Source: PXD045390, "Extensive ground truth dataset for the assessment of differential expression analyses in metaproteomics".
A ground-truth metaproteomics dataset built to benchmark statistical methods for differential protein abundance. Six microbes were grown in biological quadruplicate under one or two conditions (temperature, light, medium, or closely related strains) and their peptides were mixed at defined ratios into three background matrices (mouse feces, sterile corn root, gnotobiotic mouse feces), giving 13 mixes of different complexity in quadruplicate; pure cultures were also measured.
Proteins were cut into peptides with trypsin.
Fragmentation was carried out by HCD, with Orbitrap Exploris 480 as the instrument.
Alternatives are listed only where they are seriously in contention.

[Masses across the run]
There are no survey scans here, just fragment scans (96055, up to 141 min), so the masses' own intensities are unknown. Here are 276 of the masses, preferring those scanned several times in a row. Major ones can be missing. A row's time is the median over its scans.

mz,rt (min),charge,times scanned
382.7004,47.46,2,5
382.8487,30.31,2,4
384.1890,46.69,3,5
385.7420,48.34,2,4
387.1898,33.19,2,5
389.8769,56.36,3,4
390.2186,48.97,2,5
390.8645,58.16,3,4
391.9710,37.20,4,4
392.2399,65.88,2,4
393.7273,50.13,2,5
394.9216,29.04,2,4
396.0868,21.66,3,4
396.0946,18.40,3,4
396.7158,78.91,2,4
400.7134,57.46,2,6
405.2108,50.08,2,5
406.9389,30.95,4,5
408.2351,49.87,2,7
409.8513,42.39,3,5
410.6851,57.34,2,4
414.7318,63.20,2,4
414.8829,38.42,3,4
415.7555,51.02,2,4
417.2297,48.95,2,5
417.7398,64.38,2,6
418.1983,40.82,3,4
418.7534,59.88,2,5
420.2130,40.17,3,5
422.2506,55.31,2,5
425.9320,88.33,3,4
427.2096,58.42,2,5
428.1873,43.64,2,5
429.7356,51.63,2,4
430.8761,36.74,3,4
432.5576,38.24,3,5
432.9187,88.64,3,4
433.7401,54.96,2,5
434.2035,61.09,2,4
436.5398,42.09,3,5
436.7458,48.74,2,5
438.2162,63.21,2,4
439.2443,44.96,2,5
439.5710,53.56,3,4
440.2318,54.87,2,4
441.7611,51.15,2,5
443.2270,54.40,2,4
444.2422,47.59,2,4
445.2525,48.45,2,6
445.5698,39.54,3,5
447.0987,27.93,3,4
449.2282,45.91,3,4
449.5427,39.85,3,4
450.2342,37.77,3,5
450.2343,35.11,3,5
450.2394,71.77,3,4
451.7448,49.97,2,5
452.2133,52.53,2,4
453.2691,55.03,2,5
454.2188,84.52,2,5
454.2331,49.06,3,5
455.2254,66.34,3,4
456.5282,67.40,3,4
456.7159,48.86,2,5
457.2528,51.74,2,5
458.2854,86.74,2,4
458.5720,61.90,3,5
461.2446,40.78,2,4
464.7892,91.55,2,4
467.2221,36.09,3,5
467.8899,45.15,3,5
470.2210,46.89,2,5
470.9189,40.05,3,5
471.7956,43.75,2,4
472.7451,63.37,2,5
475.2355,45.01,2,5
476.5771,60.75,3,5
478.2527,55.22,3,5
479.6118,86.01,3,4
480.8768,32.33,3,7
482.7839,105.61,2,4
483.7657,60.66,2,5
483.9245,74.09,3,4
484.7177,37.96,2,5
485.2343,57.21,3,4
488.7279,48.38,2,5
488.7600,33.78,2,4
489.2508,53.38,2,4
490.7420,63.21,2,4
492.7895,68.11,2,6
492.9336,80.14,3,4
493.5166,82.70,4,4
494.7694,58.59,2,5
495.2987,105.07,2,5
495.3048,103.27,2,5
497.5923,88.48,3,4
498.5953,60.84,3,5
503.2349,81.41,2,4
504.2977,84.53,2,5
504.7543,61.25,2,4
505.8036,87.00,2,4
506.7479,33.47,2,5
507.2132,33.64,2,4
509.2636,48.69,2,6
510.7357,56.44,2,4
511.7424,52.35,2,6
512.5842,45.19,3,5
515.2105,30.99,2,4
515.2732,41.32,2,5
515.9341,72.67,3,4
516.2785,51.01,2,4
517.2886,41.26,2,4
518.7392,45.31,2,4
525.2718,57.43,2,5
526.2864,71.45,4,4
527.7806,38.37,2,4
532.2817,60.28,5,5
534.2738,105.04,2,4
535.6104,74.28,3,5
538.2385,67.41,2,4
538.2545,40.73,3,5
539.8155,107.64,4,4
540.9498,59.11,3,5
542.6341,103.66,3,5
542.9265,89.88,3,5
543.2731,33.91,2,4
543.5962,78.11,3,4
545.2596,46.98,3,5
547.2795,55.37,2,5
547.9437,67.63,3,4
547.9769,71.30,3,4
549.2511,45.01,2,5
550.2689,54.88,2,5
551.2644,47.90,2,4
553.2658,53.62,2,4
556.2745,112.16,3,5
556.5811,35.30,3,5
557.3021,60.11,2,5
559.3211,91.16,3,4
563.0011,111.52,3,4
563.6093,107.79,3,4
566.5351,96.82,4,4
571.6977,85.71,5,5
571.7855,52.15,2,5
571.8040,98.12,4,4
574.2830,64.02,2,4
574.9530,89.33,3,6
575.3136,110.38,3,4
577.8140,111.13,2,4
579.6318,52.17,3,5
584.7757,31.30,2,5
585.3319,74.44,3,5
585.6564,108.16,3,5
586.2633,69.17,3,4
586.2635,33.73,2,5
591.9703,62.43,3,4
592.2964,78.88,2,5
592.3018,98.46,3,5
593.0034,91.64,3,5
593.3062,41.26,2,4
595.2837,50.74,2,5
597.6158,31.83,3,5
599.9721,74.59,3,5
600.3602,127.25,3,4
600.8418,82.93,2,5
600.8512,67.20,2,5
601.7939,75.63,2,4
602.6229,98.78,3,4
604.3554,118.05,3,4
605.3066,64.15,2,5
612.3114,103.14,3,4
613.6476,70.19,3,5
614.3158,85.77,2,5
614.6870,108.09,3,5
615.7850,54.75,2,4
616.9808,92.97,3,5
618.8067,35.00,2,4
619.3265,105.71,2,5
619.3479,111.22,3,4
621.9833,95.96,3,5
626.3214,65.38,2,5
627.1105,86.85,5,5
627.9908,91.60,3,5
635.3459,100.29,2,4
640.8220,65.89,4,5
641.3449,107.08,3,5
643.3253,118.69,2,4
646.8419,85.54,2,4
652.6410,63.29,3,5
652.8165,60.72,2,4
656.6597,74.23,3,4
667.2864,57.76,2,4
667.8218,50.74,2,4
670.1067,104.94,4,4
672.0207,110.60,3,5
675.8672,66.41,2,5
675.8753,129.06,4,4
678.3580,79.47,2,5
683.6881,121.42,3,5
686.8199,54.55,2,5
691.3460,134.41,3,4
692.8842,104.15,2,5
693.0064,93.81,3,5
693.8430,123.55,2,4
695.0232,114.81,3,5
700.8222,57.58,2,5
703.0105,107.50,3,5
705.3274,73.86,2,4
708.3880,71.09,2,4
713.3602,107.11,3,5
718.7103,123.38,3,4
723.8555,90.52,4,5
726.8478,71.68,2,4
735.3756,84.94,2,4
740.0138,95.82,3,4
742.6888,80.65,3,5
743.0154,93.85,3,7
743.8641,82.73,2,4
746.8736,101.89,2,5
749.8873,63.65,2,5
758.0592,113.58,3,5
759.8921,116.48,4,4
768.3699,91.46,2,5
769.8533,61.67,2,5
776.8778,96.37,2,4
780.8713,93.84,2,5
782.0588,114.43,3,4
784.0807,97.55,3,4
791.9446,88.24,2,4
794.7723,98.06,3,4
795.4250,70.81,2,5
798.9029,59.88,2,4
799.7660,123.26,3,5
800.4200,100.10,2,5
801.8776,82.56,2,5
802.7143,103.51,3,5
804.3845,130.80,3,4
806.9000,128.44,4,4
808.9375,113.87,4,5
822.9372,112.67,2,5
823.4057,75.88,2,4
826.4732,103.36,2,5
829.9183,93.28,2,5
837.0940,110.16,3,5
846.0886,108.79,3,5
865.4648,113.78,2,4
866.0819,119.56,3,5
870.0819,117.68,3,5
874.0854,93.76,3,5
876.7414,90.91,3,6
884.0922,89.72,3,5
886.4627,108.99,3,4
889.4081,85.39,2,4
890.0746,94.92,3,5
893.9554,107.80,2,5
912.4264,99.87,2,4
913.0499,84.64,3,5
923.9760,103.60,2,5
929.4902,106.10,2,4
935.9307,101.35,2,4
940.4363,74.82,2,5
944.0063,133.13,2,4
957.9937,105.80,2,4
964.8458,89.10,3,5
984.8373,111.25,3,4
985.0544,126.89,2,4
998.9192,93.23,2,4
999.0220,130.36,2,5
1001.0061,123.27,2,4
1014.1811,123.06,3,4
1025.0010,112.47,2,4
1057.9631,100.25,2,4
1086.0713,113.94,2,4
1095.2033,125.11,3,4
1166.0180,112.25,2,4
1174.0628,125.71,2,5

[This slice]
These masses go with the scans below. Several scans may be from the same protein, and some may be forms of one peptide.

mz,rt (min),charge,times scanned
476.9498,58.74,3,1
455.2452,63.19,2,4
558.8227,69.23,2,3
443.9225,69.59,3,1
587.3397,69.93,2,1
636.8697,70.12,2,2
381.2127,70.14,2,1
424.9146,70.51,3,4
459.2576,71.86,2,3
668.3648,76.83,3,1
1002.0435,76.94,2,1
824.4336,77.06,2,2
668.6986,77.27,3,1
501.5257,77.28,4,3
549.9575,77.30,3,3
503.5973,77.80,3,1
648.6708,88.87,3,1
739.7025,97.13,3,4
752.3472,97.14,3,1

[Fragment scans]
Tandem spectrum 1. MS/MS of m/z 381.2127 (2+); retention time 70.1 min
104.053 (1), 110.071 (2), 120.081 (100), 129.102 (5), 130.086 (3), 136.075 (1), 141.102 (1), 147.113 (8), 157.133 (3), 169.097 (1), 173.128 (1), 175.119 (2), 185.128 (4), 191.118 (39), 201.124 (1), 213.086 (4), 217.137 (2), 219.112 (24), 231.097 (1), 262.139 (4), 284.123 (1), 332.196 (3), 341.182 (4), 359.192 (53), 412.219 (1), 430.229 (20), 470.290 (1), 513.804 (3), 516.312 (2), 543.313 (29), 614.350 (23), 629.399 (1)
Best hit: FALAPDK
Reliability: 99%
From: Mannitol-binding component of ABC transporter (mtlE, Q1MBH6, Rhizobium johnstonii)
Ions assigned: 120.081 (imm(F)); 359.192 (y3); 191.118 (a2); 543.313 (y5); 219.112 (b2); 614.350 (y6); 430.229 (y4); 147.113 (y1); 129.102 (y1-H2O); 262.139 (y2); 341.182 (y3-H2O); 185.128 (internal-AL); 213.086 (internal-PD); 157.133 (internal-AL-CO); 332.196 (b3); 130.086 (y1-NH3); 284.123 (internal-APD); 412.219 (y4-H2O); 141.102 (internal-AP-CO); 169.097 (internal-AP)

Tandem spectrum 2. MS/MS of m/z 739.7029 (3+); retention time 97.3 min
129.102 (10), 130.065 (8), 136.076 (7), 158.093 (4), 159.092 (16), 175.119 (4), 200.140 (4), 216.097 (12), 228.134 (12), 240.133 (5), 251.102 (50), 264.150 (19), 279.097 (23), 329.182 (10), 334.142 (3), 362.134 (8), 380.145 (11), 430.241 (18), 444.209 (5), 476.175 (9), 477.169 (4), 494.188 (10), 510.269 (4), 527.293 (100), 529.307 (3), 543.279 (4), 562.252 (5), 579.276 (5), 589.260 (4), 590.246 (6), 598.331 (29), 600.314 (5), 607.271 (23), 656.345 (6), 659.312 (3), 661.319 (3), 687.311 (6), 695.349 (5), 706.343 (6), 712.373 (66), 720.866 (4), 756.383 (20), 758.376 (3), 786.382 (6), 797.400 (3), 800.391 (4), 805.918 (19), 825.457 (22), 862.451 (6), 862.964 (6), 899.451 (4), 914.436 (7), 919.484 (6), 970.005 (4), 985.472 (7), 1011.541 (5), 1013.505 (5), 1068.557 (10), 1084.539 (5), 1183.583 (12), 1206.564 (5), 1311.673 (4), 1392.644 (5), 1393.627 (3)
Best hit: DYTNLVAEKDGWLNAPPGTR
Reliability: 99%
From: Mannitol-binding component of ABC transporter (mtlE, Q1MBH6, Rhizobium johnstonii)
Ions assigned: 527.293 (y5); 712.373 (y7); 251.102 (a2); 598.331 (y6); 279.097 (b2); 607.271 (b5); 825.457 (y8); 756.383 (y14++); 805.918 (y15++); 264.150 (y5++); 430.241 (y4); 159.092 (imm(W)); 1183.583 (y11); 228.134 (internal-NL); 216.097 (internal-TN); 380.145 (b3); 1068.557 (y10); 329.182 (internal-TNL); 494.188 (b4); 476.175 (b4-H2O); 362.134 (b3-H2O); 136.076 (imm(Y)); 919.484 (y17++); 656.345 (y12++); 590.246 (b5-NH3); 706.343 (b6); 862.451 (y16++); 1206.564 (b11); 1392.644 (b12); 444.209 (internal-AEKD); 579.276 (a5); 695.349 (y7-NH3); 1011.541 (y9); 510.269 (y5-NH3); 970.005 (y18++); 720.866 (y13++); 589.260 (b5-H2O); 200.140 (internal-NL-CO); 158.093 (y1-NH3); 1311.673 (y12); 175.119 (y1); 797.400 (y15-NH3++)

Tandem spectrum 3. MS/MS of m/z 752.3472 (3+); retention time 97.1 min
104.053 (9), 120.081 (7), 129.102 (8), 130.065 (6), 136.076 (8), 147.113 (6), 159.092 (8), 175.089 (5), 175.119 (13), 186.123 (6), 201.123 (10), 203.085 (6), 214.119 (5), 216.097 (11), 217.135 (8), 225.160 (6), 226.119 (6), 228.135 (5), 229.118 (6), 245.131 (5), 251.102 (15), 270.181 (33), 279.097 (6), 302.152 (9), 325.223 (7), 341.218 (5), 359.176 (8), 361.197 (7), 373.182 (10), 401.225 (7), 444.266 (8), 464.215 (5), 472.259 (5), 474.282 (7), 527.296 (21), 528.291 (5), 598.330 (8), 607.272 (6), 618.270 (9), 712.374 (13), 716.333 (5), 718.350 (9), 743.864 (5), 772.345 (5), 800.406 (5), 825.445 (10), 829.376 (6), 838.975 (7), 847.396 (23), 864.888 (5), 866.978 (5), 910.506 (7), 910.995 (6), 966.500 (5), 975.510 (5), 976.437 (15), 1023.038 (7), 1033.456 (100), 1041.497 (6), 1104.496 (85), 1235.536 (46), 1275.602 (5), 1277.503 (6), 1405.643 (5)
Best hit: DYTNLVAEKDGWLNAPPGTR and a calcium ion in place of two protons (+37.947 Da), position not fixed by the fragments
Reliability: 40%
Competing matches: something unlisted (60%)
From: Mannitol-binding component of ABC transporter (mtlE, Q1MBH6, Rhizobium johnstonii), if the peptide is right
Ions assigned: 527.296 (y5); 251.102 (a2); 712.374 (y7); 175.119 (y1); 825.445 (y8); 136.076 (imm(Y)); 598.330 (y6); 159.092 (imm(W)); 279.097 (b2); 607.272 (b5); 864.888 (b15++); 772.345 (b13++)

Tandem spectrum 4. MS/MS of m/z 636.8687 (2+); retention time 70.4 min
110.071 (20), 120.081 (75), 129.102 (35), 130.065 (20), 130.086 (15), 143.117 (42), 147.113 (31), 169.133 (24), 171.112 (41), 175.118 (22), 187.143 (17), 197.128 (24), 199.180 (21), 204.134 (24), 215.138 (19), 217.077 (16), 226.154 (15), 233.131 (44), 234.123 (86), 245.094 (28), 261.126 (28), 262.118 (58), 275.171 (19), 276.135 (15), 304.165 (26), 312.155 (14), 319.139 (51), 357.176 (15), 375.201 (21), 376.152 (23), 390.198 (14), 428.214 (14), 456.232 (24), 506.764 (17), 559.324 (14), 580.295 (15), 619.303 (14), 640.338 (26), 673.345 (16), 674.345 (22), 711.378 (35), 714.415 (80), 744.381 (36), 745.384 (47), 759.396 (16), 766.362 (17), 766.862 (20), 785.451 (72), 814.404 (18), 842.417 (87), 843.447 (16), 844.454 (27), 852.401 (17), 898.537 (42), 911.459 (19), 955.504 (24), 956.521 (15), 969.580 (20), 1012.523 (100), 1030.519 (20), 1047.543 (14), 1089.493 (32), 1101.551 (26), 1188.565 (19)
Best hit: VGFALAPDKGLGK
Reliability: 99%
From: Mannitol-binding component of ABC transporter (mtlE, Q1MBH6, Rhizobium johnstonii)
Ions assigned: 714.415 (y7); 120.081 (imm(F)); 785.451 (y8); 898.537 (y9); 129.102 (a2); 147.113 (y1); 304.165 (b3); 204.134 (y2); 375.201 (b4); 969.580 (y10); 276.135 (internal-GFA); 956.521 (b10); 130.086 (y1-NH3); 559.324 (b6)
Probably co-isolated: NFGIMAHIDAGK [z=2] - 262.118 (b2); 275.171 (y3); 319.139 (b3); 390.198 (y4); 640.338 (y6); 711.378 (y7); 842.417 (y8); 955.504 (y9); 1012.523 (y10)

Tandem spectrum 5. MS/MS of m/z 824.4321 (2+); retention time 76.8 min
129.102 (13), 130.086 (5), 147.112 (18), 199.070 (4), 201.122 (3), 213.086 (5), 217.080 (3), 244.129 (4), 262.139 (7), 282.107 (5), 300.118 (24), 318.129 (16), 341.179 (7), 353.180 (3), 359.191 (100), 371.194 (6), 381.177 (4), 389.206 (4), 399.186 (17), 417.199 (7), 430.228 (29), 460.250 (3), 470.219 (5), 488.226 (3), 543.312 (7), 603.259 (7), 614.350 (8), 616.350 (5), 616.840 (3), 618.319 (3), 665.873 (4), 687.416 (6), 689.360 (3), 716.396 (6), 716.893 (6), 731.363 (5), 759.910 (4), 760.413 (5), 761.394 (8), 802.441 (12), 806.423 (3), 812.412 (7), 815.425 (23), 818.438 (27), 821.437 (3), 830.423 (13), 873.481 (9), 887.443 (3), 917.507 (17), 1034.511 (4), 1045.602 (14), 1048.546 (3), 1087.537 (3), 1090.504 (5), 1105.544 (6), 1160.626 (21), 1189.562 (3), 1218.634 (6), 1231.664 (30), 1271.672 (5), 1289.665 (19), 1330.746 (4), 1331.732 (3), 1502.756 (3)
Relative to scan 1, this peptide measures about 886.44 Da heavier. Recurring here: that scan's y1, y2, y3, y4, y5 and y6. Moved by the same mass: that scan's b2 to 1105.544 (b11 here), b3 to 1218.634 (b12 here).
Best hit: ESTVADKVGFALAPDK
Reliability: 99%
From: Mannitol-binding component of ABC transporter (mtlE, Q1MBH6, Rhizobium johnstonii)
Ions assigned: 359.191 (y3); 1231.664 (y12); 430.228 (y4); 818.438 (y8); 300.118 (b3-H2O); 815.425 (precursor-H2O++); 1160.626 (y11); 1289.665 (b13); 147.112 (y1); 917.507 (y9); 399.186 (b4-H2O); 318.129 (b3); 1045.602 (y10); 830.423 (b8); 129.102 (y1-H2O); 614.350 (y6); 341.179 (y3-H2O); 417.199 (b4); 262.139 (y2); 543.312 (y5); 812.412 (b8-H2O); 603.259 (b6); 1218.634 (b12); 1105.544 (b11); 716.893 (y14++ iso1); 716.396 (y14++); 760.413 (y15++ iso1); 213.086 (internal-PD); 470.219 (b5-H2O); 130.086 (y1-NH3); 759.910 (y15++); 244.129 (y2-H2O); 665.873 (y13++); 199.070 (b2-H2O); 1034.511 (b10); 887.443 (b9); 1087.537 (b11-H2O); 201.122 (internal-TV); 217.080 (b2)

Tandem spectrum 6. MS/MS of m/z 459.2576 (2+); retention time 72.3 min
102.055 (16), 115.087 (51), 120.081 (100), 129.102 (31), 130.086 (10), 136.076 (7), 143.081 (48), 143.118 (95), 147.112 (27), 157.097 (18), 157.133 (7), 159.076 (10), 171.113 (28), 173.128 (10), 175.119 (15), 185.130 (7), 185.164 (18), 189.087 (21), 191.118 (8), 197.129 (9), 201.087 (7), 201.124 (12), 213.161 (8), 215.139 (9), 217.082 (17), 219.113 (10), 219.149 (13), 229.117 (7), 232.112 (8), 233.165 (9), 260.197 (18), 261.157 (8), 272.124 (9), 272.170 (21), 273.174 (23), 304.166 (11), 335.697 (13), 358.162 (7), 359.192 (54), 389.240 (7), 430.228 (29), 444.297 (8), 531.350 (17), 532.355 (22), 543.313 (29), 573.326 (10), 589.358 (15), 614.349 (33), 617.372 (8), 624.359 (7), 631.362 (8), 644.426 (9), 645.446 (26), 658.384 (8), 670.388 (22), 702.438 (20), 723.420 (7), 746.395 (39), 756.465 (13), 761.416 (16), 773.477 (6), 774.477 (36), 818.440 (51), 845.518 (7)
Against scan 1, the neutral mass is about 156.09 Da heavier. Recurring here: scan 1's y1, y3, y4, y5 and y6.
Best hit: VGFALAPDK
Reliability: 99%
From: Mannitol-binding component of ABC transporter (mtlE, Q1MBH6, Rhizobium johnstonii)
Ions assigned: 120.081 (imm(F)); 359.192 (y3); 818.440 (y8); 614.349 (y6); 129.102 (a2); 430.228 (y4); 543.313 (y5); 147.112 (y1); 157.097 (b2); 761.416 (y7); 304.166 (b3); 130.086 (y1-NH3)

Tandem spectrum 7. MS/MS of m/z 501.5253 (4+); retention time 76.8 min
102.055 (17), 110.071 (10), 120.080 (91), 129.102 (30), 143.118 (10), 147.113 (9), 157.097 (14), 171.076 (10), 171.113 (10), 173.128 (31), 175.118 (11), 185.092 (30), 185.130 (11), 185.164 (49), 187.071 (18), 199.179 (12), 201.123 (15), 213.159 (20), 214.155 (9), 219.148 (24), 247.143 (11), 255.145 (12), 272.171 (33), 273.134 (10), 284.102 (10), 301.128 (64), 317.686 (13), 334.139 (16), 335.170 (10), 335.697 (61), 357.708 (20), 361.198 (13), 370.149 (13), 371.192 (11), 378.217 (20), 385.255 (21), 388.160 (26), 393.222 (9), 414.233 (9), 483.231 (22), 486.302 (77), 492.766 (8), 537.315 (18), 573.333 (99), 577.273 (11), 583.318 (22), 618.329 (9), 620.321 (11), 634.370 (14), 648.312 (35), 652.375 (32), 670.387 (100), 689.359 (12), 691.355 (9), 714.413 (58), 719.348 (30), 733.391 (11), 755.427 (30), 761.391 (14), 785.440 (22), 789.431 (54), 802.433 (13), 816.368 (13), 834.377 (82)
Compared with scan 5, the neutral mass is about 355.22 Da heavier. The peaks in common include scan 5's y1. Shifted by that mass: that scan's y3 to 714.413 (y7 here), y4 to 785.440 (y8 here).
Best hit: ESTVADKVGFALAPDKGLGK
Reliability: 60%
Competing matches: something unlisted (40%)
From: Mannitol-binding component of ABC transporter (mtlE, Q1MBH6, Rhizobium johnstonii), if the peptide is right
Ions assigned: 120.080 (imm(F)); 714.413 (y7); 129.102 (y1-H2O); 785.440 (y8); 357.708 (y7++); 102.055 (a1); 393.222 (y8++); 147.113 (y1)
Probably co-isolated: YHSIFADPSTLPR [z=3] - 175.118 (y1); 272.171 (y2); 301.128 (b2); 385.255 (y3); 388.160 (b3); 486.302 (y4); 573.333 (y5); 648.312 (b5); 670.387 (y6); 719.348 (b6); 834.377 (b7)

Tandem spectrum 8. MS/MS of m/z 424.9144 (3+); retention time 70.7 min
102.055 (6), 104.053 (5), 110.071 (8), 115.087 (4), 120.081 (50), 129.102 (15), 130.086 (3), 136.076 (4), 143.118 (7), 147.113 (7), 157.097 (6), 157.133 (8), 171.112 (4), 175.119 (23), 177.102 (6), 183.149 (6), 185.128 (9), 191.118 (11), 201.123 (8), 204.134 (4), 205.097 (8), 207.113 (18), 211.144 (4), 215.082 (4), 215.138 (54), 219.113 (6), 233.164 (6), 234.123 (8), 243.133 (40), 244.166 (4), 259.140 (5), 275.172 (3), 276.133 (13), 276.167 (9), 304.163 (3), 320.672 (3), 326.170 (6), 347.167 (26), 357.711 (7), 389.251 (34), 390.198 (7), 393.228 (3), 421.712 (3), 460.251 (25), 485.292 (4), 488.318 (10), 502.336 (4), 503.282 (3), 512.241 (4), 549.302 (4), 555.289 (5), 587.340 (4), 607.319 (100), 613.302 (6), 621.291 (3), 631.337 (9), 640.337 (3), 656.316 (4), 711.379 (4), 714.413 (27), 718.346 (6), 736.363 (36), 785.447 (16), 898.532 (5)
Same neutral mass as scan 4, at another charge and at about the same time. Shared peaks include scan 4's b3, y1, y2, y7, y8 and y9.
Best hit: VGFALAPDKGLGK
Reliability: 99%
From: Mannitol-binding component of ABC transporter (mtlE, Q1MBH6, Rhizobium johnstonii)
Ions assigned: 120.081 (imm(F)); 714.413 (y7); 785.447 (y8); 129.102 (a2); 276.133 (internal-GFA); 276.167 (a3); 357.711 (y7++); 147.113 (y1); 157.097 (b2); 898.532 (y9); 204.134 (y2); 485.292 (y10++); 502.336 (y5); 587.340 (y12++); 304.163 (b3); 393.228 (y8++); 130.086 (y1-NH3)

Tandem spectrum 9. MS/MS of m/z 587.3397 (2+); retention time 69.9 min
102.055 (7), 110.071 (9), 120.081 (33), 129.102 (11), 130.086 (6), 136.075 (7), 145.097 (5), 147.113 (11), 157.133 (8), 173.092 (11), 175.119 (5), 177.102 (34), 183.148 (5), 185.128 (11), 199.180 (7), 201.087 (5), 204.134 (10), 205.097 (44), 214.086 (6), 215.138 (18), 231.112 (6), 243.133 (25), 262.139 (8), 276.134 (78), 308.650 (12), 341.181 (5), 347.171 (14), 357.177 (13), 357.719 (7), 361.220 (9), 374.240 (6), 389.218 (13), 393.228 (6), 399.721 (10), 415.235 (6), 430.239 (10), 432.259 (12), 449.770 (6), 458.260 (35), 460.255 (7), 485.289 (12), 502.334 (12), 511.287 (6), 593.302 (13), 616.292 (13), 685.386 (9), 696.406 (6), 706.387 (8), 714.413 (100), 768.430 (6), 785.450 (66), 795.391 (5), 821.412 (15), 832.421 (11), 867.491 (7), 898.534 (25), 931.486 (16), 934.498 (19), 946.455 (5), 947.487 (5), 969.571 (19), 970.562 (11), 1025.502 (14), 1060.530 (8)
Against scan 8, the neutral mass is about 99.06 Da lighter. Shared peaks include scan 8's y1, y2, y5, y7, y8, y8++, y9 and y10++.
Best hit: GFALAPDKGLGK
Reliability: 90%
From: Mannitol-binding component of ABC transporter (mtlE, Q1MBH6, Rhizobium johnstonii)
Ions assigned: 714.413 (y7); 276.134 (b3); 785.450 (y8); 205.097 (b2); 177.102 (a2); 120.081 (imm(F)); 898.534 (y9); 969.571 (y10); 389.218 (b4); 432.259 (a5); 502.334 (y5); 485.289 (y10++); 185.128 (internal-AL); 147.113 (y1); 129.102 (y1-H2O); 204.134 (y2); 361.220 (a4); 157.133 (internal-AL-CO); 460.255 (b5); 696.406 (y7-H2O); 393.228 (y8++); 449.770 (y9++); 374.240 (y4); 130.086 (y1-NH3); 768.430 (y8-NH3); 511.287 (internal-PDKGL); 341.181 (internal-PDK)

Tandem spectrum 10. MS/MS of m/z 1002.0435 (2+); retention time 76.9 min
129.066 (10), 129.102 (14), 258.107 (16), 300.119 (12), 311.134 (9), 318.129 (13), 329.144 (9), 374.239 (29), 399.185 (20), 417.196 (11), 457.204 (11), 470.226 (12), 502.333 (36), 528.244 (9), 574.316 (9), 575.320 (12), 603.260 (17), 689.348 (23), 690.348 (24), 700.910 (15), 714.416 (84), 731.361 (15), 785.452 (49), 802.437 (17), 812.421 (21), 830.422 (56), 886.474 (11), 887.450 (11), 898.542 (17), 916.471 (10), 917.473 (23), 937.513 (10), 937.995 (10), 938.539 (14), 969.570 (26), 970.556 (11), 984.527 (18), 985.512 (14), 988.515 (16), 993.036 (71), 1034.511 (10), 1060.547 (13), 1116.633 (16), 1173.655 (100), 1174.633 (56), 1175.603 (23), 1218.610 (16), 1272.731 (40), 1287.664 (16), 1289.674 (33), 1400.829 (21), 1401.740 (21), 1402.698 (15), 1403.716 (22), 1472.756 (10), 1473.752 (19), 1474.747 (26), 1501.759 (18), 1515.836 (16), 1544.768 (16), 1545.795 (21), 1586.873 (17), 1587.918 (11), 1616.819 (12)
Against scan 5, the neutral mass is about 355.22 Da heavier. Recurring here: that scan's b3, b4, b6, b8, b9, b10 and b13. Shifted by that mass: that scan's y1 to 502.333 (y5 here), y3 to 714.416 (y7 here), y4 to 785.452 (y8 here), y5 to 898.542 (y9 here), y6 to 969.570 (y10 here).
Best hit: ESTVADKVGFALAPDKGLGK
Reliability: 99%
From: Mannitol-binding component of ABC transporter (mtlE, Q1MBH6, Rhizobium johnstonii)
Ions assigned: 1173.655 (y12); 714.416 (y7); 993.036 (precursor-H2O++); 830.422 (b8); 785.452 (y8); 1272.731 (y13); 502.333 (y5); 1289.674 (b13); 374.239 (y4); 969.570 (y10); 1474.747 (a15 iso1); 1400.829 (y14); 812.421 (b8-H2O); 399.185 (b4-H2O); 1473.752 (a15); 1501.759 (b15); 1586.873 (y16); 898.542 (y9); 603.260 (b6); 1116.633 (y11); 1515.836 (y15); 700.910 (y14++); 731.361 (b7); 129.102 (y1-H2O); 318.129 (b3); 470.226 (b5-H2O); 300.119 (b3-H2O); 887.450 (b9); 417.196 (b4); 1034.511 (b10); 937.513 (y19++)

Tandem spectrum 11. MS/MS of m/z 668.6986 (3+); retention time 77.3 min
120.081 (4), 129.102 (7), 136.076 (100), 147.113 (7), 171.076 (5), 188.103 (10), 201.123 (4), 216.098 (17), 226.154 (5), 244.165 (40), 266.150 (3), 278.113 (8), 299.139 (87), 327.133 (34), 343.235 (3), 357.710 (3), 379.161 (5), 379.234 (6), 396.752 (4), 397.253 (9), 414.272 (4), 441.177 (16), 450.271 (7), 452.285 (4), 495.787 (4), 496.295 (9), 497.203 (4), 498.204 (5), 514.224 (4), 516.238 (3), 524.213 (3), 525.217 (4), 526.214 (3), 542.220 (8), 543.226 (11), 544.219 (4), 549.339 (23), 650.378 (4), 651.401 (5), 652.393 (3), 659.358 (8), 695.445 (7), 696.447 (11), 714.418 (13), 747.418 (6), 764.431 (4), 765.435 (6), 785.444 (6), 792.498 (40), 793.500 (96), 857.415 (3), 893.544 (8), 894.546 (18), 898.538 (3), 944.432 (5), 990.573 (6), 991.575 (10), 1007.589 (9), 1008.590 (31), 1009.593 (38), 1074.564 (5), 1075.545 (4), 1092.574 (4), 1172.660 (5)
Best hit: ESTVADKVGFALAPDKGLGK at M+1
Reliability: 40%
Competing matches: something unlisted (60%)
From: Mannitol-binding component of ABC transporter (mtlE, Q1MBH6, Rhizobium johnstonii), if the peptide is right
Ions assigned: 714.418 (y7); 129.102 (y1-H2O); 147.113 (y1); 785.444 (y8); 120.081 (imm(F)); 357.710 (y7++); 898.538 (y9)

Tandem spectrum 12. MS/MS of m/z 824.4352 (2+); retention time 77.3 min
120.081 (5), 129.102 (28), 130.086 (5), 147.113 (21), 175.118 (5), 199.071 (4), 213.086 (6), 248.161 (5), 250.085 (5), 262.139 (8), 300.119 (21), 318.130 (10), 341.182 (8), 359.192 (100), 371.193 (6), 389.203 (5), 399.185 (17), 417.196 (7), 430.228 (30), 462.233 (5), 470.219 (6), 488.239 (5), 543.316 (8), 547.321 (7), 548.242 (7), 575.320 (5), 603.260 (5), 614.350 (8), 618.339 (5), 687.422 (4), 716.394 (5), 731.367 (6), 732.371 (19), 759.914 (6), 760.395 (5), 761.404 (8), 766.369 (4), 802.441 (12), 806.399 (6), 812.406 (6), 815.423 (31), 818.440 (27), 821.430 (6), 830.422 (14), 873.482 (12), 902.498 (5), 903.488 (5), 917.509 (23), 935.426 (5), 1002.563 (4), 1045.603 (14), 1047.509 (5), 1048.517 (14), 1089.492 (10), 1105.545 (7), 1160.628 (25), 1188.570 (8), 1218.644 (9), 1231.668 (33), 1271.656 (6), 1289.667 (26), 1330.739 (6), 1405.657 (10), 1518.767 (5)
Same precursor as scan 5 and at about the same time. The peaks in common include that scan's y6, y8, y9, y10, y11, y12, y14++ and y15++.
Best hit: ESTVADKVGFALAPDK
Reliability: 99%
From: Mannitol-binding component of ABC transporter (mtlE, Q1MBH6, Rhizobium johnstonii)
Ions assigned: 359.192 (y3); 1231.668 (y12); 815.423 (precursor-H2O++); 430.228 (y4); 129.102 (y1-H2O); 818.440 (y8); 1289.667 (b13); 1160.628 (y11); 917.509 (y9); 147.113 (y1); 300.119 (b3-H2O); 399.185 (b4-H2O); 1045.603 (y10); 830.422 (b8); 318.130 (b3); 1218.644 (b12); 262.139 (y2); 543.316 (y5); 341.182 (y3-H2O); 614.350 (y6); 1105.545 (b11); 417.196 (b4); 812.406 (b8-H2O); 470.219 (b5-H2O); 213.086 (internal-PD); 1271.656 (b13-H2O); 759.914 (y15++); 1330.739 (y13); 716.394 (y14++); 130.086 (y1-NH3); 389.203 (a4); 603.260 (b6); 488.239 (b5); 120.081 (imm(F)); 199.071 (b2-H2O)

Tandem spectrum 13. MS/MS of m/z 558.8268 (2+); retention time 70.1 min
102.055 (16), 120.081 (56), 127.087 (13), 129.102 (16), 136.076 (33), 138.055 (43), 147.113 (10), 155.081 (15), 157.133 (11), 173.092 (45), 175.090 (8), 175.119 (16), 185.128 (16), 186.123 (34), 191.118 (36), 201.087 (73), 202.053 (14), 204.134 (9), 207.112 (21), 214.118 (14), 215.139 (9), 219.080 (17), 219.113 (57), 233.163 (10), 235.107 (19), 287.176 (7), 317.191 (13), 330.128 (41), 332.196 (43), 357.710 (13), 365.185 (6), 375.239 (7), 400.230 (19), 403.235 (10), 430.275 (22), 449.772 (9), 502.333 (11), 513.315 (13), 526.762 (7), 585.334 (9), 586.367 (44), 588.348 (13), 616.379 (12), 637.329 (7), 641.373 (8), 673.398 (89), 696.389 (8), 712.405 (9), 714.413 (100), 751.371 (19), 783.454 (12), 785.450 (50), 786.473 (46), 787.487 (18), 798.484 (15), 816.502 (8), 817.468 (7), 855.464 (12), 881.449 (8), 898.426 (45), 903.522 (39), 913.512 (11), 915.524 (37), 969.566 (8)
Compared with scan 9, this peptide measures about 57.03 Da lighter. The peaks in common include that scan's y1, y2, y5, y7, y8, y9++ and y10. Shifted by that mass: scan 9's b3 to 219.113 (b2 here), b4 to 332.196 (b3 here), b5 to 403.235 (b4 here).
Best hit: FALAPDKGLGK
Reliability: 99%
From: Mannitol-binding component of ABC transporter (mtlE, Q1MBH6, Rhizobium johnstonii)
Ions assigned: 714.413 (y7); 219.113 (b2); 120.081 (imm(F)); 785.450 (y8); 332.196 (b3); 191.118 (a2); 186.123 (y2-H2O); 129.102 (y1-H2O); 357.710 (y7++); 502.333 (y5); 913.512 (b9); 403.235 (b4); 147.113 (y1); 449.772 (y9++); 204.134 (y2); 969.566 (y10); 375.239 (a4)

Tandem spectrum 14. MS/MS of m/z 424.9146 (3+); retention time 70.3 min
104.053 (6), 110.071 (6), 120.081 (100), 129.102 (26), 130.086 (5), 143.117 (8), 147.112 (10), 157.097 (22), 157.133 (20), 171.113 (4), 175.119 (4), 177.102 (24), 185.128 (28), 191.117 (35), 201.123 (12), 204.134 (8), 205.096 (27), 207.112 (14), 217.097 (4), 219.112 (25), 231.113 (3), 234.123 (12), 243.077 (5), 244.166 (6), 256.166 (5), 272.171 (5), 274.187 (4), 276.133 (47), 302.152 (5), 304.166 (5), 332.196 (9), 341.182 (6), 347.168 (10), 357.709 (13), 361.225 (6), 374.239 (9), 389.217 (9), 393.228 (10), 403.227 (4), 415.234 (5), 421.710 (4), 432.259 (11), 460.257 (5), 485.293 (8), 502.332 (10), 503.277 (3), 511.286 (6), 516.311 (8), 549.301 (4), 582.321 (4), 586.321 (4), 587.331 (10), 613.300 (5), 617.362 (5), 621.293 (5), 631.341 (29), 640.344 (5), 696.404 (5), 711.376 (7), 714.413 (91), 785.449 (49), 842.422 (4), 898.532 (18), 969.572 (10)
Same precursor as scan 8 and at about the same time. Shared peaks include that scan's y5, y7, y7++, y8, y8++, y9, y10++ and y12++.
Best hit: VGFALAPDKGLGK
Reliability: 99%
From: Mannitol-binding component of ABC transporter (mtlE, Q1MBH6, Rhizobium johnstonii)
Ions assigned: 120.081 (imm(F)); 714.413 (y7); 785.449 (y8); 276.133 (internal-GFA); 191.117 (internal-FA-CO); 185.128 (internal-AL); 205.096 (internal-GF); 129.102 (a2); 219.112 (internal-FA); 177.102 (internal-GF-CO); 157.097 (b2); 157.133 (internal-AL-CO); 898.532 (y9); 357.709 (y7++); 502.332 (y5); 969.572 (y10); 587.331 (y12++); 147.112 (y1); 393.228 (y8++); 374.239 (y4); 332.196 (internal-FAL); 389.217 (internal-GFAL); 485.293 (y10++); 204.134 (y2); 143.117 (internal-GL-CO); 341.182 (internal-PDK); 511.286 (internal-PDKGL); 696.404 (y7-H2O); 256.166 (internal-ALA); 617.362 (y6); 130.086 (y1-NH3); 304.166 (b3); 171.113 (internal-GL)
Probably co-isolated: NFGIMAHIDAGK [z=3] - 503.277 (y5); 640.344 (y6); 711.376 (y7); 842.422 (y8)

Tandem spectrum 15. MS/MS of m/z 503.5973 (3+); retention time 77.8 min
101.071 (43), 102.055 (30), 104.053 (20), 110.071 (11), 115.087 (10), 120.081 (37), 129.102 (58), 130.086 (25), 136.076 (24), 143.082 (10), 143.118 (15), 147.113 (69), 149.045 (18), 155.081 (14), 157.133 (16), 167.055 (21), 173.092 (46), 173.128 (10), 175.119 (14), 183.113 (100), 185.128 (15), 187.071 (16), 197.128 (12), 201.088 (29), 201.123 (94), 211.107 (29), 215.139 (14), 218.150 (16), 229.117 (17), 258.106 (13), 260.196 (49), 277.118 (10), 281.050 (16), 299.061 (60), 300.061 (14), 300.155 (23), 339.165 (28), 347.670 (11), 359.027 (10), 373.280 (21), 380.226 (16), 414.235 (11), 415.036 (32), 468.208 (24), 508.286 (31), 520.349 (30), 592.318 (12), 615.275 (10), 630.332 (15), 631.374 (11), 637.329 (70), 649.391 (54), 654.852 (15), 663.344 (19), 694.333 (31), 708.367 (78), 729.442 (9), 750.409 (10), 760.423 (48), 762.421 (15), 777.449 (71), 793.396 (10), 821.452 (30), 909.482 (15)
Best hit: AEAAEKFVAWATSK
Reliability: 90%
From: Mannitol-binding component of ABC transporter (mtlE, Q1MBH6, Rhizobium johnstonii)
Ions assigned: 147.113 (y1); 129.102 (y1-H2O); 173.092 (a2); 120.081 (imm(F)); 102.055 (imm(E)); 201.088 (b2); 130.086 (y1-NH3); 663.344 (y6); 909.482 (y8); 654.852 (y12++); 762.421 (y7); 592.318 (y5)
Probably co-isolated: ADLAESVFR [z=2] - 175.119 (y1); 187.071 (b2); 300.155 (b3); 508.286 (y4); 637.329 (y5); 708.367 (y6); 821.452 (y7)

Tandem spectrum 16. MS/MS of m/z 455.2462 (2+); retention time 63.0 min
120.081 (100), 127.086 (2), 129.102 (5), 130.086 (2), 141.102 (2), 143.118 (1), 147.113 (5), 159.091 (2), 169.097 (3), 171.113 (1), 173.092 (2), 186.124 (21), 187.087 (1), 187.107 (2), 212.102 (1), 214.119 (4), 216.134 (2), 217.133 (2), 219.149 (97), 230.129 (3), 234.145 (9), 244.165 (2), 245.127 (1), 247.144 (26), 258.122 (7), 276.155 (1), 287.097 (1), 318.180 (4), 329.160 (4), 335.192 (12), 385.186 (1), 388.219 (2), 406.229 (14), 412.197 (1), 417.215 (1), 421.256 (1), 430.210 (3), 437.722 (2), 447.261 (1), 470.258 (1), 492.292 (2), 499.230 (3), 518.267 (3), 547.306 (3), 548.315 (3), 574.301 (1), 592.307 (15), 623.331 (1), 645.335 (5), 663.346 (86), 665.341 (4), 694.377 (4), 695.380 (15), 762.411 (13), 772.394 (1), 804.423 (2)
Relative to scan 15, this peptide measures about 599.29 Da lighter. The peaks in common include that scan's y1, y5, y6 and y7.
Best hit: FVAWATSK
Reliability: 99%
From: Mannitol-binding component of ABC transporter (mtlE, Q1MBH6, Rhizobium johnstonii)
Ions assigned: 120.081 (imm(F)); 219.149 (a2); 663.346 (y6); 247.144 (b2); 592.307 (y5); 406.229 (y4); 762.411 (y7); 335.192 (y3); 234.145 (y2); 258.122 (internal-AW); 129.102 (y1-H2O); 147.113 (y1); 645.335 (y6-H2O); 329.160 (internal-AWA); 318.180 (b3); 430.210 (internal-AWAT); 230.129 (internal-AW-CO); 159.091 (imm(W)); 388.219 (y4-H2O); 130.086 (y1-NH3); 173.092 (internal-AT); 216.134 (y2-H2O); 171.113 (internal-VA); 143.118 (internal-VA-CO); 574.301 (y5-H2O)

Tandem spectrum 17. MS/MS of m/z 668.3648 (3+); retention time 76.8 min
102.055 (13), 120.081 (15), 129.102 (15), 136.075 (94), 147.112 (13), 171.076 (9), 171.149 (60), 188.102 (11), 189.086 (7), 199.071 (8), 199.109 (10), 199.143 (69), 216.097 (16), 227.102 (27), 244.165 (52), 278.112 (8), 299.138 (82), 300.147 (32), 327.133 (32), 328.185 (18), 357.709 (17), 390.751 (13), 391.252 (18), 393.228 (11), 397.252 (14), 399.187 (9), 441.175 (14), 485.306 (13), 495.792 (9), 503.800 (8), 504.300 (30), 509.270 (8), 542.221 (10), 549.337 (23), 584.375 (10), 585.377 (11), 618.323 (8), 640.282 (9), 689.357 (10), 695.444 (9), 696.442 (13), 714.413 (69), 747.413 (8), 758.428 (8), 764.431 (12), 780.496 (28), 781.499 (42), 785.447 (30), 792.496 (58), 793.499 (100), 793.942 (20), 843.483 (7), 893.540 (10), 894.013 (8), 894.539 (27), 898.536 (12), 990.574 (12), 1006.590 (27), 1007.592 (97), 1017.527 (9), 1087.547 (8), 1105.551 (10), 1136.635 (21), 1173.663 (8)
The same neutral mass as scan 10, at another charge and at about the same time. Shared peaks include that scan's y7, y8, y9 and y12.
Best hit: ESTVADKVGFALAPDKGLGK
Reliability: 90%
From: Mannitol-binding component of ABC transporter (mtlE, Q1MBH6, Rhizobium johnstonii)
Ions assigned: 714.413 (y7); 785.447 (y8); 793.942 (y16++); 357.709 (y7++); 129.102 (y1-H2O); 120.081 (imm(F)); 147.112 (y1); 102.055 (a1); 485.306 (y5-NH3); 898.536 (y9); 393.228 (y8++); 1105.551 (b11); 399.187 (b4-H2O); 1087.547 (b11-H2O); 758.428 (y15++); 1173.663 (y12); 199.071 (b2-H2O); 894.013 (y18++); 843.483 (y17++); 189.086 (a2)
Probably co-isolated: YYNTPPAIAVPK [z=2] - 244.165 (y2); 327.133 (b2); 441.175 (b3); 542.221 (b4); 695.444 (y7); 792.496 (y8); 893.540 (y9); 1007.592 (y10)

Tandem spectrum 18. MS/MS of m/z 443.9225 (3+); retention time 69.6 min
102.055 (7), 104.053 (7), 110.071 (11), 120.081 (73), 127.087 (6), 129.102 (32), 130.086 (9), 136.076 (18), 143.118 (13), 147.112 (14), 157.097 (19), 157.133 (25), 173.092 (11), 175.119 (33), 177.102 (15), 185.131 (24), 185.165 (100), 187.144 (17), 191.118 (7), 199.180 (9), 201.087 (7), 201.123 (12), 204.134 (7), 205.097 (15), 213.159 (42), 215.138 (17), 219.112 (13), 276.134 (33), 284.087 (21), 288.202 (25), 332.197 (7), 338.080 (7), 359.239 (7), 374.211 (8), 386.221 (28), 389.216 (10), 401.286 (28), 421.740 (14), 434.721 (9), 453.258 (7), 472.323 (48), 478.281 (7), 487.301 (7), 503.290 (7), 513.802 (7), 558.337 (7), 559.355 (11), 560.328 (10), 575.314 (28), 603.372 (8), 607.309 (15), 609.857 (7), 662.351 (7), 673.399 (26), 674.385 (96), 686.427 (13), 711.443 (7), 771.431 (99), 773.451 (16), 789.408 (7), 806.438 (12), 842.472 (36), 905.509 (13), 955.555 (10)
Relative to scan 4, the neutral mass is about 57.02 Da heavier. Recurring here: scan 4's y1 and y2. Moved by the same mass: that scan's y7 to 771.431, y8 to 842.472, y9 to 955.555.
Best hit: VGFALAPDK[+57.0215]GLGK
Reliability: 70%
Competing matches: something unlisted (30%)
From: Mannitol-binding component of ABC transporter (mtlE, Q1MBH6, Rhizobium johnstonii), if the peptide is right
Ions assigned: 771.431 (y7); 674.385 (y6); 120.081 (imm(F)); 842.472 (y8); 276.134 (internal-GFA); 129.102 (a2); 386.221 (y7++); 157.097 (b2); 147.112 (y1); 421.740 (y8++); 559.355 (y5); 955.555 (y9); 389.216 (internal-GFAL); 130.086 (y1-NH3); 332.197 (internal-FAL); 204.134 (y2); 478.281 (y9++); 513.802 (y10++)

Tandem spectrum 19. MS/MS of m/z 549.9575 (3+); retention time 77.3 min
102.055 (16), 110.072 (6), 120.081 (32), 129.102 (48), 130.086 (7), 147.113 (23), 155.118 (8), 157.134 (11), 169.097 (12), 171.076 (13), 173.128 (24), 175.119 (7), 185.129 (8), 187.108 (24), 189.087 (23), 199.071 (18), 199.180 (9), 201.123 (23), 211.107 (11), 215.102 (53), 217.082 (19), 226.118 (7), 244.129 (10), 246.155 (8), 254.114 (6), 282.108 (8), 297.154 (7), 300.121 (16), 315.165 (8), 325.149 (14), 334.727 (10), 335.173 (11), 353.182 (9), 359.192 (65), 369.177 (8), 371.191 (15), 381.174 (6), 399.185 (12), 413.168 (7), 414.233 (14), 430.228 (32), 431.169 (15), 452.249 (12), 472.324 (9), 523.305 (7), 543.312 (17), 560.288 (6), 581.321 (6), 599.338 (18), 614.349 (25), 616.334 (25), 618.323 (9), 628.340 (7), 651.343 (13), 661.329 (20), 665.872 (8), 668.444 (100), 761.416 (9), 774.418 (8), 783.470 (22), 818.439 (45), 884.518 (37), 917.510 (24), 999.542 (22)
Same neutral mass as scan 5, at another charge and at about the same time. Recurring here: scan 5's y1, y3, y4, y5, y6, y8, y9 and y13++.
Best hit: ESTVADKVGFALAPDK
Reliability: 99%
From: Mannitol-binding component of ABC transporter (mtlE, Q1MBH6, Rhizobium johnstonii)
Ions assigned: 359.192 (y3); 129.102 (y1-H2O); 818.439 (y8); 120.081 (imm(F)); 430.228 (y4); 616.334 (y12++); 614.349 (y6); 917.510 (y9); 147.113 (y1); 189.087 (a2); 217.082 (b2); 199.071 (b2-H2O); 543.312 (y5); 300.121 (b3-H2O); 102.055 (a1); 414.233 (internal-VADK); 399.185 (b4-H2O); 244.129 (y2-H2O); 761.416 (y7); 315.165 (internal-ADK); 665.872 (y13++); 130.086 (y1-NH3); 523.305 (y10++)
Probably co-isolated: VDTDPVLLAR [z=2] - 175.119 (y1); 215.102 (b2); 246.155 (y2); 472.324 (y4); 668.444 (y6); 783.470 (y7); 884.518 (y8); 999.542 (y9)

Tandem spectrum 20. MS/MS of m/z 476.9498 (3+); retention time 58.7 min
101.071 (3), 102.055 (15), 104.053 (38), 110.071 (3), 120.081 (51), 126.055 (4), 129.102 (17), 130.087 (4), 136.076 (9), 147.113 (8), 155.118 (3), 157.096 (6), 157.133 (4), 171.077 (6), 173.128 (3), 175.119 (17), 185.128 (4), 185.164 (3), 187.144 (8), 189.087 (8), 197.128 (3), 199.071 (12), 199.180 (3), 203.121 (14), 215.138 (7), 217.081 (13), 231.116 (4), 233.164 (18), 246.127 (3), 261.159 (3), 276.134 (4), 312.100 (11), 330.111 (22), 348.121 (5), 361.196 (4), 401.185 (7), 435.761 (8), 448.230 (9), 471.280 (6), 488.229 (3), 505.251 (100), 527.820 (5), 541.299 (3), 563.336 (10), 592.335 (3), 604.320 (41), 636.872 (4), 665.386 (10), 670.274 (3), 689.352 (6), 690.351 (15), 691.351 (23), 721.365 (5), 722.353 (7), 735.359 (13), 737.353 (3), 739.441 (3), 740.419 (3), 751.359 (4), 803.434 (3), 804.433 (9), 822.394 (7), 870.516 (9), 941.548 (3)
Against scan 14, this peptide measures about 156.11 Da heavier. Recurring here: scan 14's b2. Moved by the same mass, divided by the ion's charge: that scan's y7 to 870.516 (y8 here), y7++ to 435.761 (y8++ here), y8 to 941.548 (y9 here), y8++ to 471.280 (y9++ here), y10++ to 563.336 (y11++ here).
Best hit: VGFALAPDKGLGKR
Reliability: 99%
From: Mannitol-binding component of ABC transporter (mtlE, Q1MBH6, Rhizobium johnstonii)
Ions assigned: 120.081 (imm(F)); 129.102 (a2); 175.119 (y1); 563.336 (y11++); 665.386 (y13++); 870.516 (y8); 435.761 (y8++); 471.280 (y9++); 157.096 (b2); 527.820 (y10++); 636.872 (y12++); 276.134 (internal-GFA); 941.548 (y9)
Probably co-isolated: ESMVGSWR [z=2] - 217.081 (b2); 348.121 (b3); 361.196 (y2); 448.230 (y3); 505.251 (y4); 604.320 (y5); 735.359 (y6); 822.394 (y7)

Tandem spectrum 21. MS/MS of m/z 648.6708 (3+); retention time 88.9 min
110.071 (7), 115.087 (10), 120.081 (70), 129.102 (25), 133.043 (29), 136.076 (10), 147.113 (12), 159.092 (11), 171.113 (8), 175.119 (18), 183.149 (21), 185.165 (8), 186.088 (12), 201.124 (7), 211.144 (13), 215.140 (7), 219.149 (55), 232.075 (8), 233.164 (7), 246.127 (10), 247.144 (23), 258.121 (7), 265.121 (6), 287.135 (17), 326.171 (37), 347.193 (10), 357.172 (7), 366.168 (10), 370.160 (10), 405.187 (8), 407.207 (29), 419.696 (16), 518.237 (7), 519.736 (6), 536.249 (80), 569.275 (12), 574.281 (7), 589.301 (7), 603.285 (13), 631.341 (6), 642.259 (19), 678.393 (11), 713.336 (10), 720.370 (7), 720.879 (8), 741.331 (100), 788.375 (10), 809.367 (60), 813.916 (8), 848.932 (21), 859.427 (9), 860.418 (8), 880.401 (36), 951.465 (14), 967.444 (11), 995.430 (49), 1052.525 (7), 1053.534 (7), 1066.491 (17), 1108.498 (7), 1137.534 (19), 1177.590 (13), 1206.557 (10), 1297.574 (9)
Best hit: FVAWATSKDYTNLVAEK at M+1
Reliability: 35%
Competing matches: FVAWATSKEYSNLVAEK at M+1 (20%); something unlisted (45%)
From: Mannitol-binding component of ABC transporter (mtlE, Q1MBH6, Rhizobium johnstonii), if the peptide is right
Ions assigned, taking the likeliest candidate: 120.081 (imm(F)); 219.149 (a2); 129.102 (y1-H2O); 247.144 (b2); 848.932 (y15++); 147.113 (y1); 159.092 (imm(W)); 347.193 (y3); 136.076 (imm(Y)); 720.370 (y13++); 1052.525 (y9); 1053.534 (y9 iso1)

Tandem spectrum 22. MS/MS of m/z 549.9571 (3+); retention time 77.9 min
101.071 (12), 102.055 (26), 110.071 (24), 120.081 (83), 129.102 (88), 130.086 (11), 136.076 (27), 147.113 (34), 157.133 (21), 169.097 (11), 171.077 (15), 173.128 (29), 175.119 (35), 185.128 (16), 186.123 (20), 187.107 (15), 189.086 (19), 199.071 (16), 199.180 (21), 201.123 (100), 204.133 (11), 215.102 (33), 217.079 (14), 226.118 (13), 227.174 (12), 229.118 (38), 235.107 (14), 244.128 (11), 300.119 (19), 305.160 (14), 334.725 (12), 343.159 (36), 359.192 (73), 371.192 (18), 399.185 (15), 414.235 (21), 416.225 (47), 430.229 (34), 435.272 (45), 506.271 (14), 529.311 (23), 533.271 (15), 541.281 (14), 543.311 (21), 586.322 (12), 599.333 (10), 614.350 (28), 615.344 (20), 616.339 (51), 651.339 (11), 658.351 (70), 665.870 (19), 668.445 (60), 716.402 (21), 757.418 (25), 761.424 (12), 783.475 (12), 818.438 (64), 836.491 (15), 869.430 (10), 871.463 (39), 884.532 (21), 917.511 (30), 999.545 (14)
Same neutral mass as scan 5, at another charge. Shared peaks include scan 5's y3, y4, y5, y6, y8, y9, y13++ and y14++.
Best hit: ESTVADKVGFALAPDK
Reliability: 99%
From: Mannitol-binding component of ABC transporter (mtlE, Q1MBH6, Rhizobium johnstonii)
Ions assigned: 129.102 (y1-H2O); 120.081 (imm(F)); 359.192 (y3); 818.438 (y8); 616.339 (y12++); 147.113 (y1); 430.229 (y4); 917.511 (y9); 614.350 (y6); 102.055 (a1); 716.402 (y14++); 543.311 (y5); 414.235 (internal-VADK); 189.086 (a2); 300.119 (b3-H2O); 665.870 (y13++); 199.071 (b2-H2O); 399.185 (b4-H2O); 217.079 (b2); 761.424 (y7); 130.086 (y1-NH3); 244.128 (y2-H2O); 869.430 (b9-H2O)
Probably co-isolated: DINVEIPSGR [z=2] - 175.119 (y1); 229.118 (b2); 343.159 (b3); 416.225 (y4); 529.311 (y5); 658.351 (y6); 757.418 (y7); 871.463 (y8)

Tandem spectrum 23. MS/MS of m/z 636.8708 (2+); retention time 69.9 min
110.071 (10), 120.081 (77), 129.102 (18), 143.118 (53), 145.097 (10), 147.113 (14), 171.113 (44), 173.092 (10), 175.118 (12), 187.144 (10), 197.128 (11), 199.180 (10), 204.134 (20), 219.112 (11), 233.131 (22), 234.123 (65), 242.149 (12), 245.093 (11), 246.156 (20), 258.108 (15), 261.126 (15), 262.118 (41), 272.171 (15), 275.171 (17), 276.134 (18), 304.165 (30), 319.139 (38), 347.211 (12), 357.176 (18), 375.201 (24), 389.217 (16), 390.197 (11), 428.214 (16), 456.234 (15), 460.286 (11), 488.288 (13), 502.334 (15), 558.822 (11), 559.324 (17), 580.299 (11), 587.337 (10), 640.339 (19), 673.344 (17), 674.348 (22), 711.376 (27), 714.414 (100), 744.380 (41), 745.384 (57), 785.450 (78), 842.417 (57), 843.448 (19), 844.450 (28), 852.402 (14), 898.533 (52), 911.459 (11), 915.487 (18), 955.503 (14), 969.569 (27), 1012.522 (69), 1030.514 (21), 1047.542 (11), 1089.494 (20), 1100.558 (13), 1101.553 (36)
The same precursor as scan 4 and at about the same time. Shared peaks include scan 4's b4, b6, y1, y2, y7, y8, y9 and y10.
Best hit: VGFALAPDKGLGK
Reliability: 99%
From: Mannitol-binding component of ABC transporter (mtlE, Q1MBH6, Rhizobium johnstonii)
Ions assigned: 714.414 (y7); 785.450 (y8); 120.081 (imm(F)); 898.533 (y9); 304.165 (b3); 969.569 (y10); 375.201 (b4); 204.134 (y2); 276.134 (internal-GFA); 129.102 (a2); 559.324 (b6); 389.217 (internal-GFAL); 502.334 (y5); 147.113 (y1); 488.288 (b5); 558.822 (y11++); 587.337 (y12++)
Probably co-isolated: AVADAVAAC[+57.0215]GLPR [z=2] - 171.113 (b2); 175.118 (y1); 242.149 (b3); 272.171 (y2); 357.176 (b4); 428.214 (b5); 673.344 (y6); 744.380 (y7); 843.448 (y8)

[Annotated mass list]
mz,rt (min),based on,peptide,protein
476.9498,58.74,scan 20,VGFALAPDKGLGKR,mtlE
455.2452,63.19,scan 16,FVAWATSK,mtlE
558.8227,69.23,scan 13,FALAPDKGLGK,mtlE
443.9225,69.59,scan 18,VGFALAPDK[+57.0215]GLGK (uncertain),"mtlE, if the peptide is right"
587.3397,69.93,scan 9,GFALAPDKGLGK,mtlE
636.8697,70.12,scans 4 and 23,VGFALAPDKGLGK,mtlE
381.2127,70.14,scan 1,FALAPDK,mtlE
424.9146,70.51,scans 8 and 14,VGFALAPDKGLGK,mtlE
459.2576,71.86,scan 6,VGFALAPDK,mtlE
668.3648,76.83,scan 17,ESTVADKVGFALAPDKGLGK,mtlE
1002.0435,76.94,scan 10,ESTVADKVGFALAPDKGLGK,mtlE
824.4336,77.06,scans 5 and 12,ESTVADKVGFALAPDK,mtlE
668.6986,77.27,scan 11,ESTVADKVGFALAPDKGLGK at M+1 (only a guess),"mtlE, if the peptide is right"
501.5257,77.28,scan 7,ESTVADKVGFALAPDKGLGK (uncertain),"mtlE, if the peptide is right"
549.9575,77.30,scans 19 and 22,ESTVADKVGFALAPDK,mtlE
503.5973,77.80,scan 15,AEAAEKFVAWATSK,mtlE
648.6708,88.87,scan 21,FVAWATSKDYTNLVAEK at M+1 (only a guess),"mtlE, if the peptide is right"
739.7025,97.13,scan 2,DYTNLVAEKDGWLNAPPGTR,mtlE
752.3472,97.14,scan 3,DYTNLVAEKDGWLNAPPGTR + a calcium ion in place of two protons (+37.947 Da) (site open) (only a guess),"mtlE, if the peptide is right"

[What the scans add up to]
- Scans 1, 2, 4, 5, 6, 8, 9, 10, 12, 13, 14, 15, 16, 17, 19, 20, 22 and 23: 11 peptides of Mannitol-binding component of ABC transporter (mtlE, Q1MBH6, Rhizobium johnstonii). These scans cover residues 273-293 and 311-344 of its 436 residues. Scans 3, 7, 11, 18 and 21 may belong here too.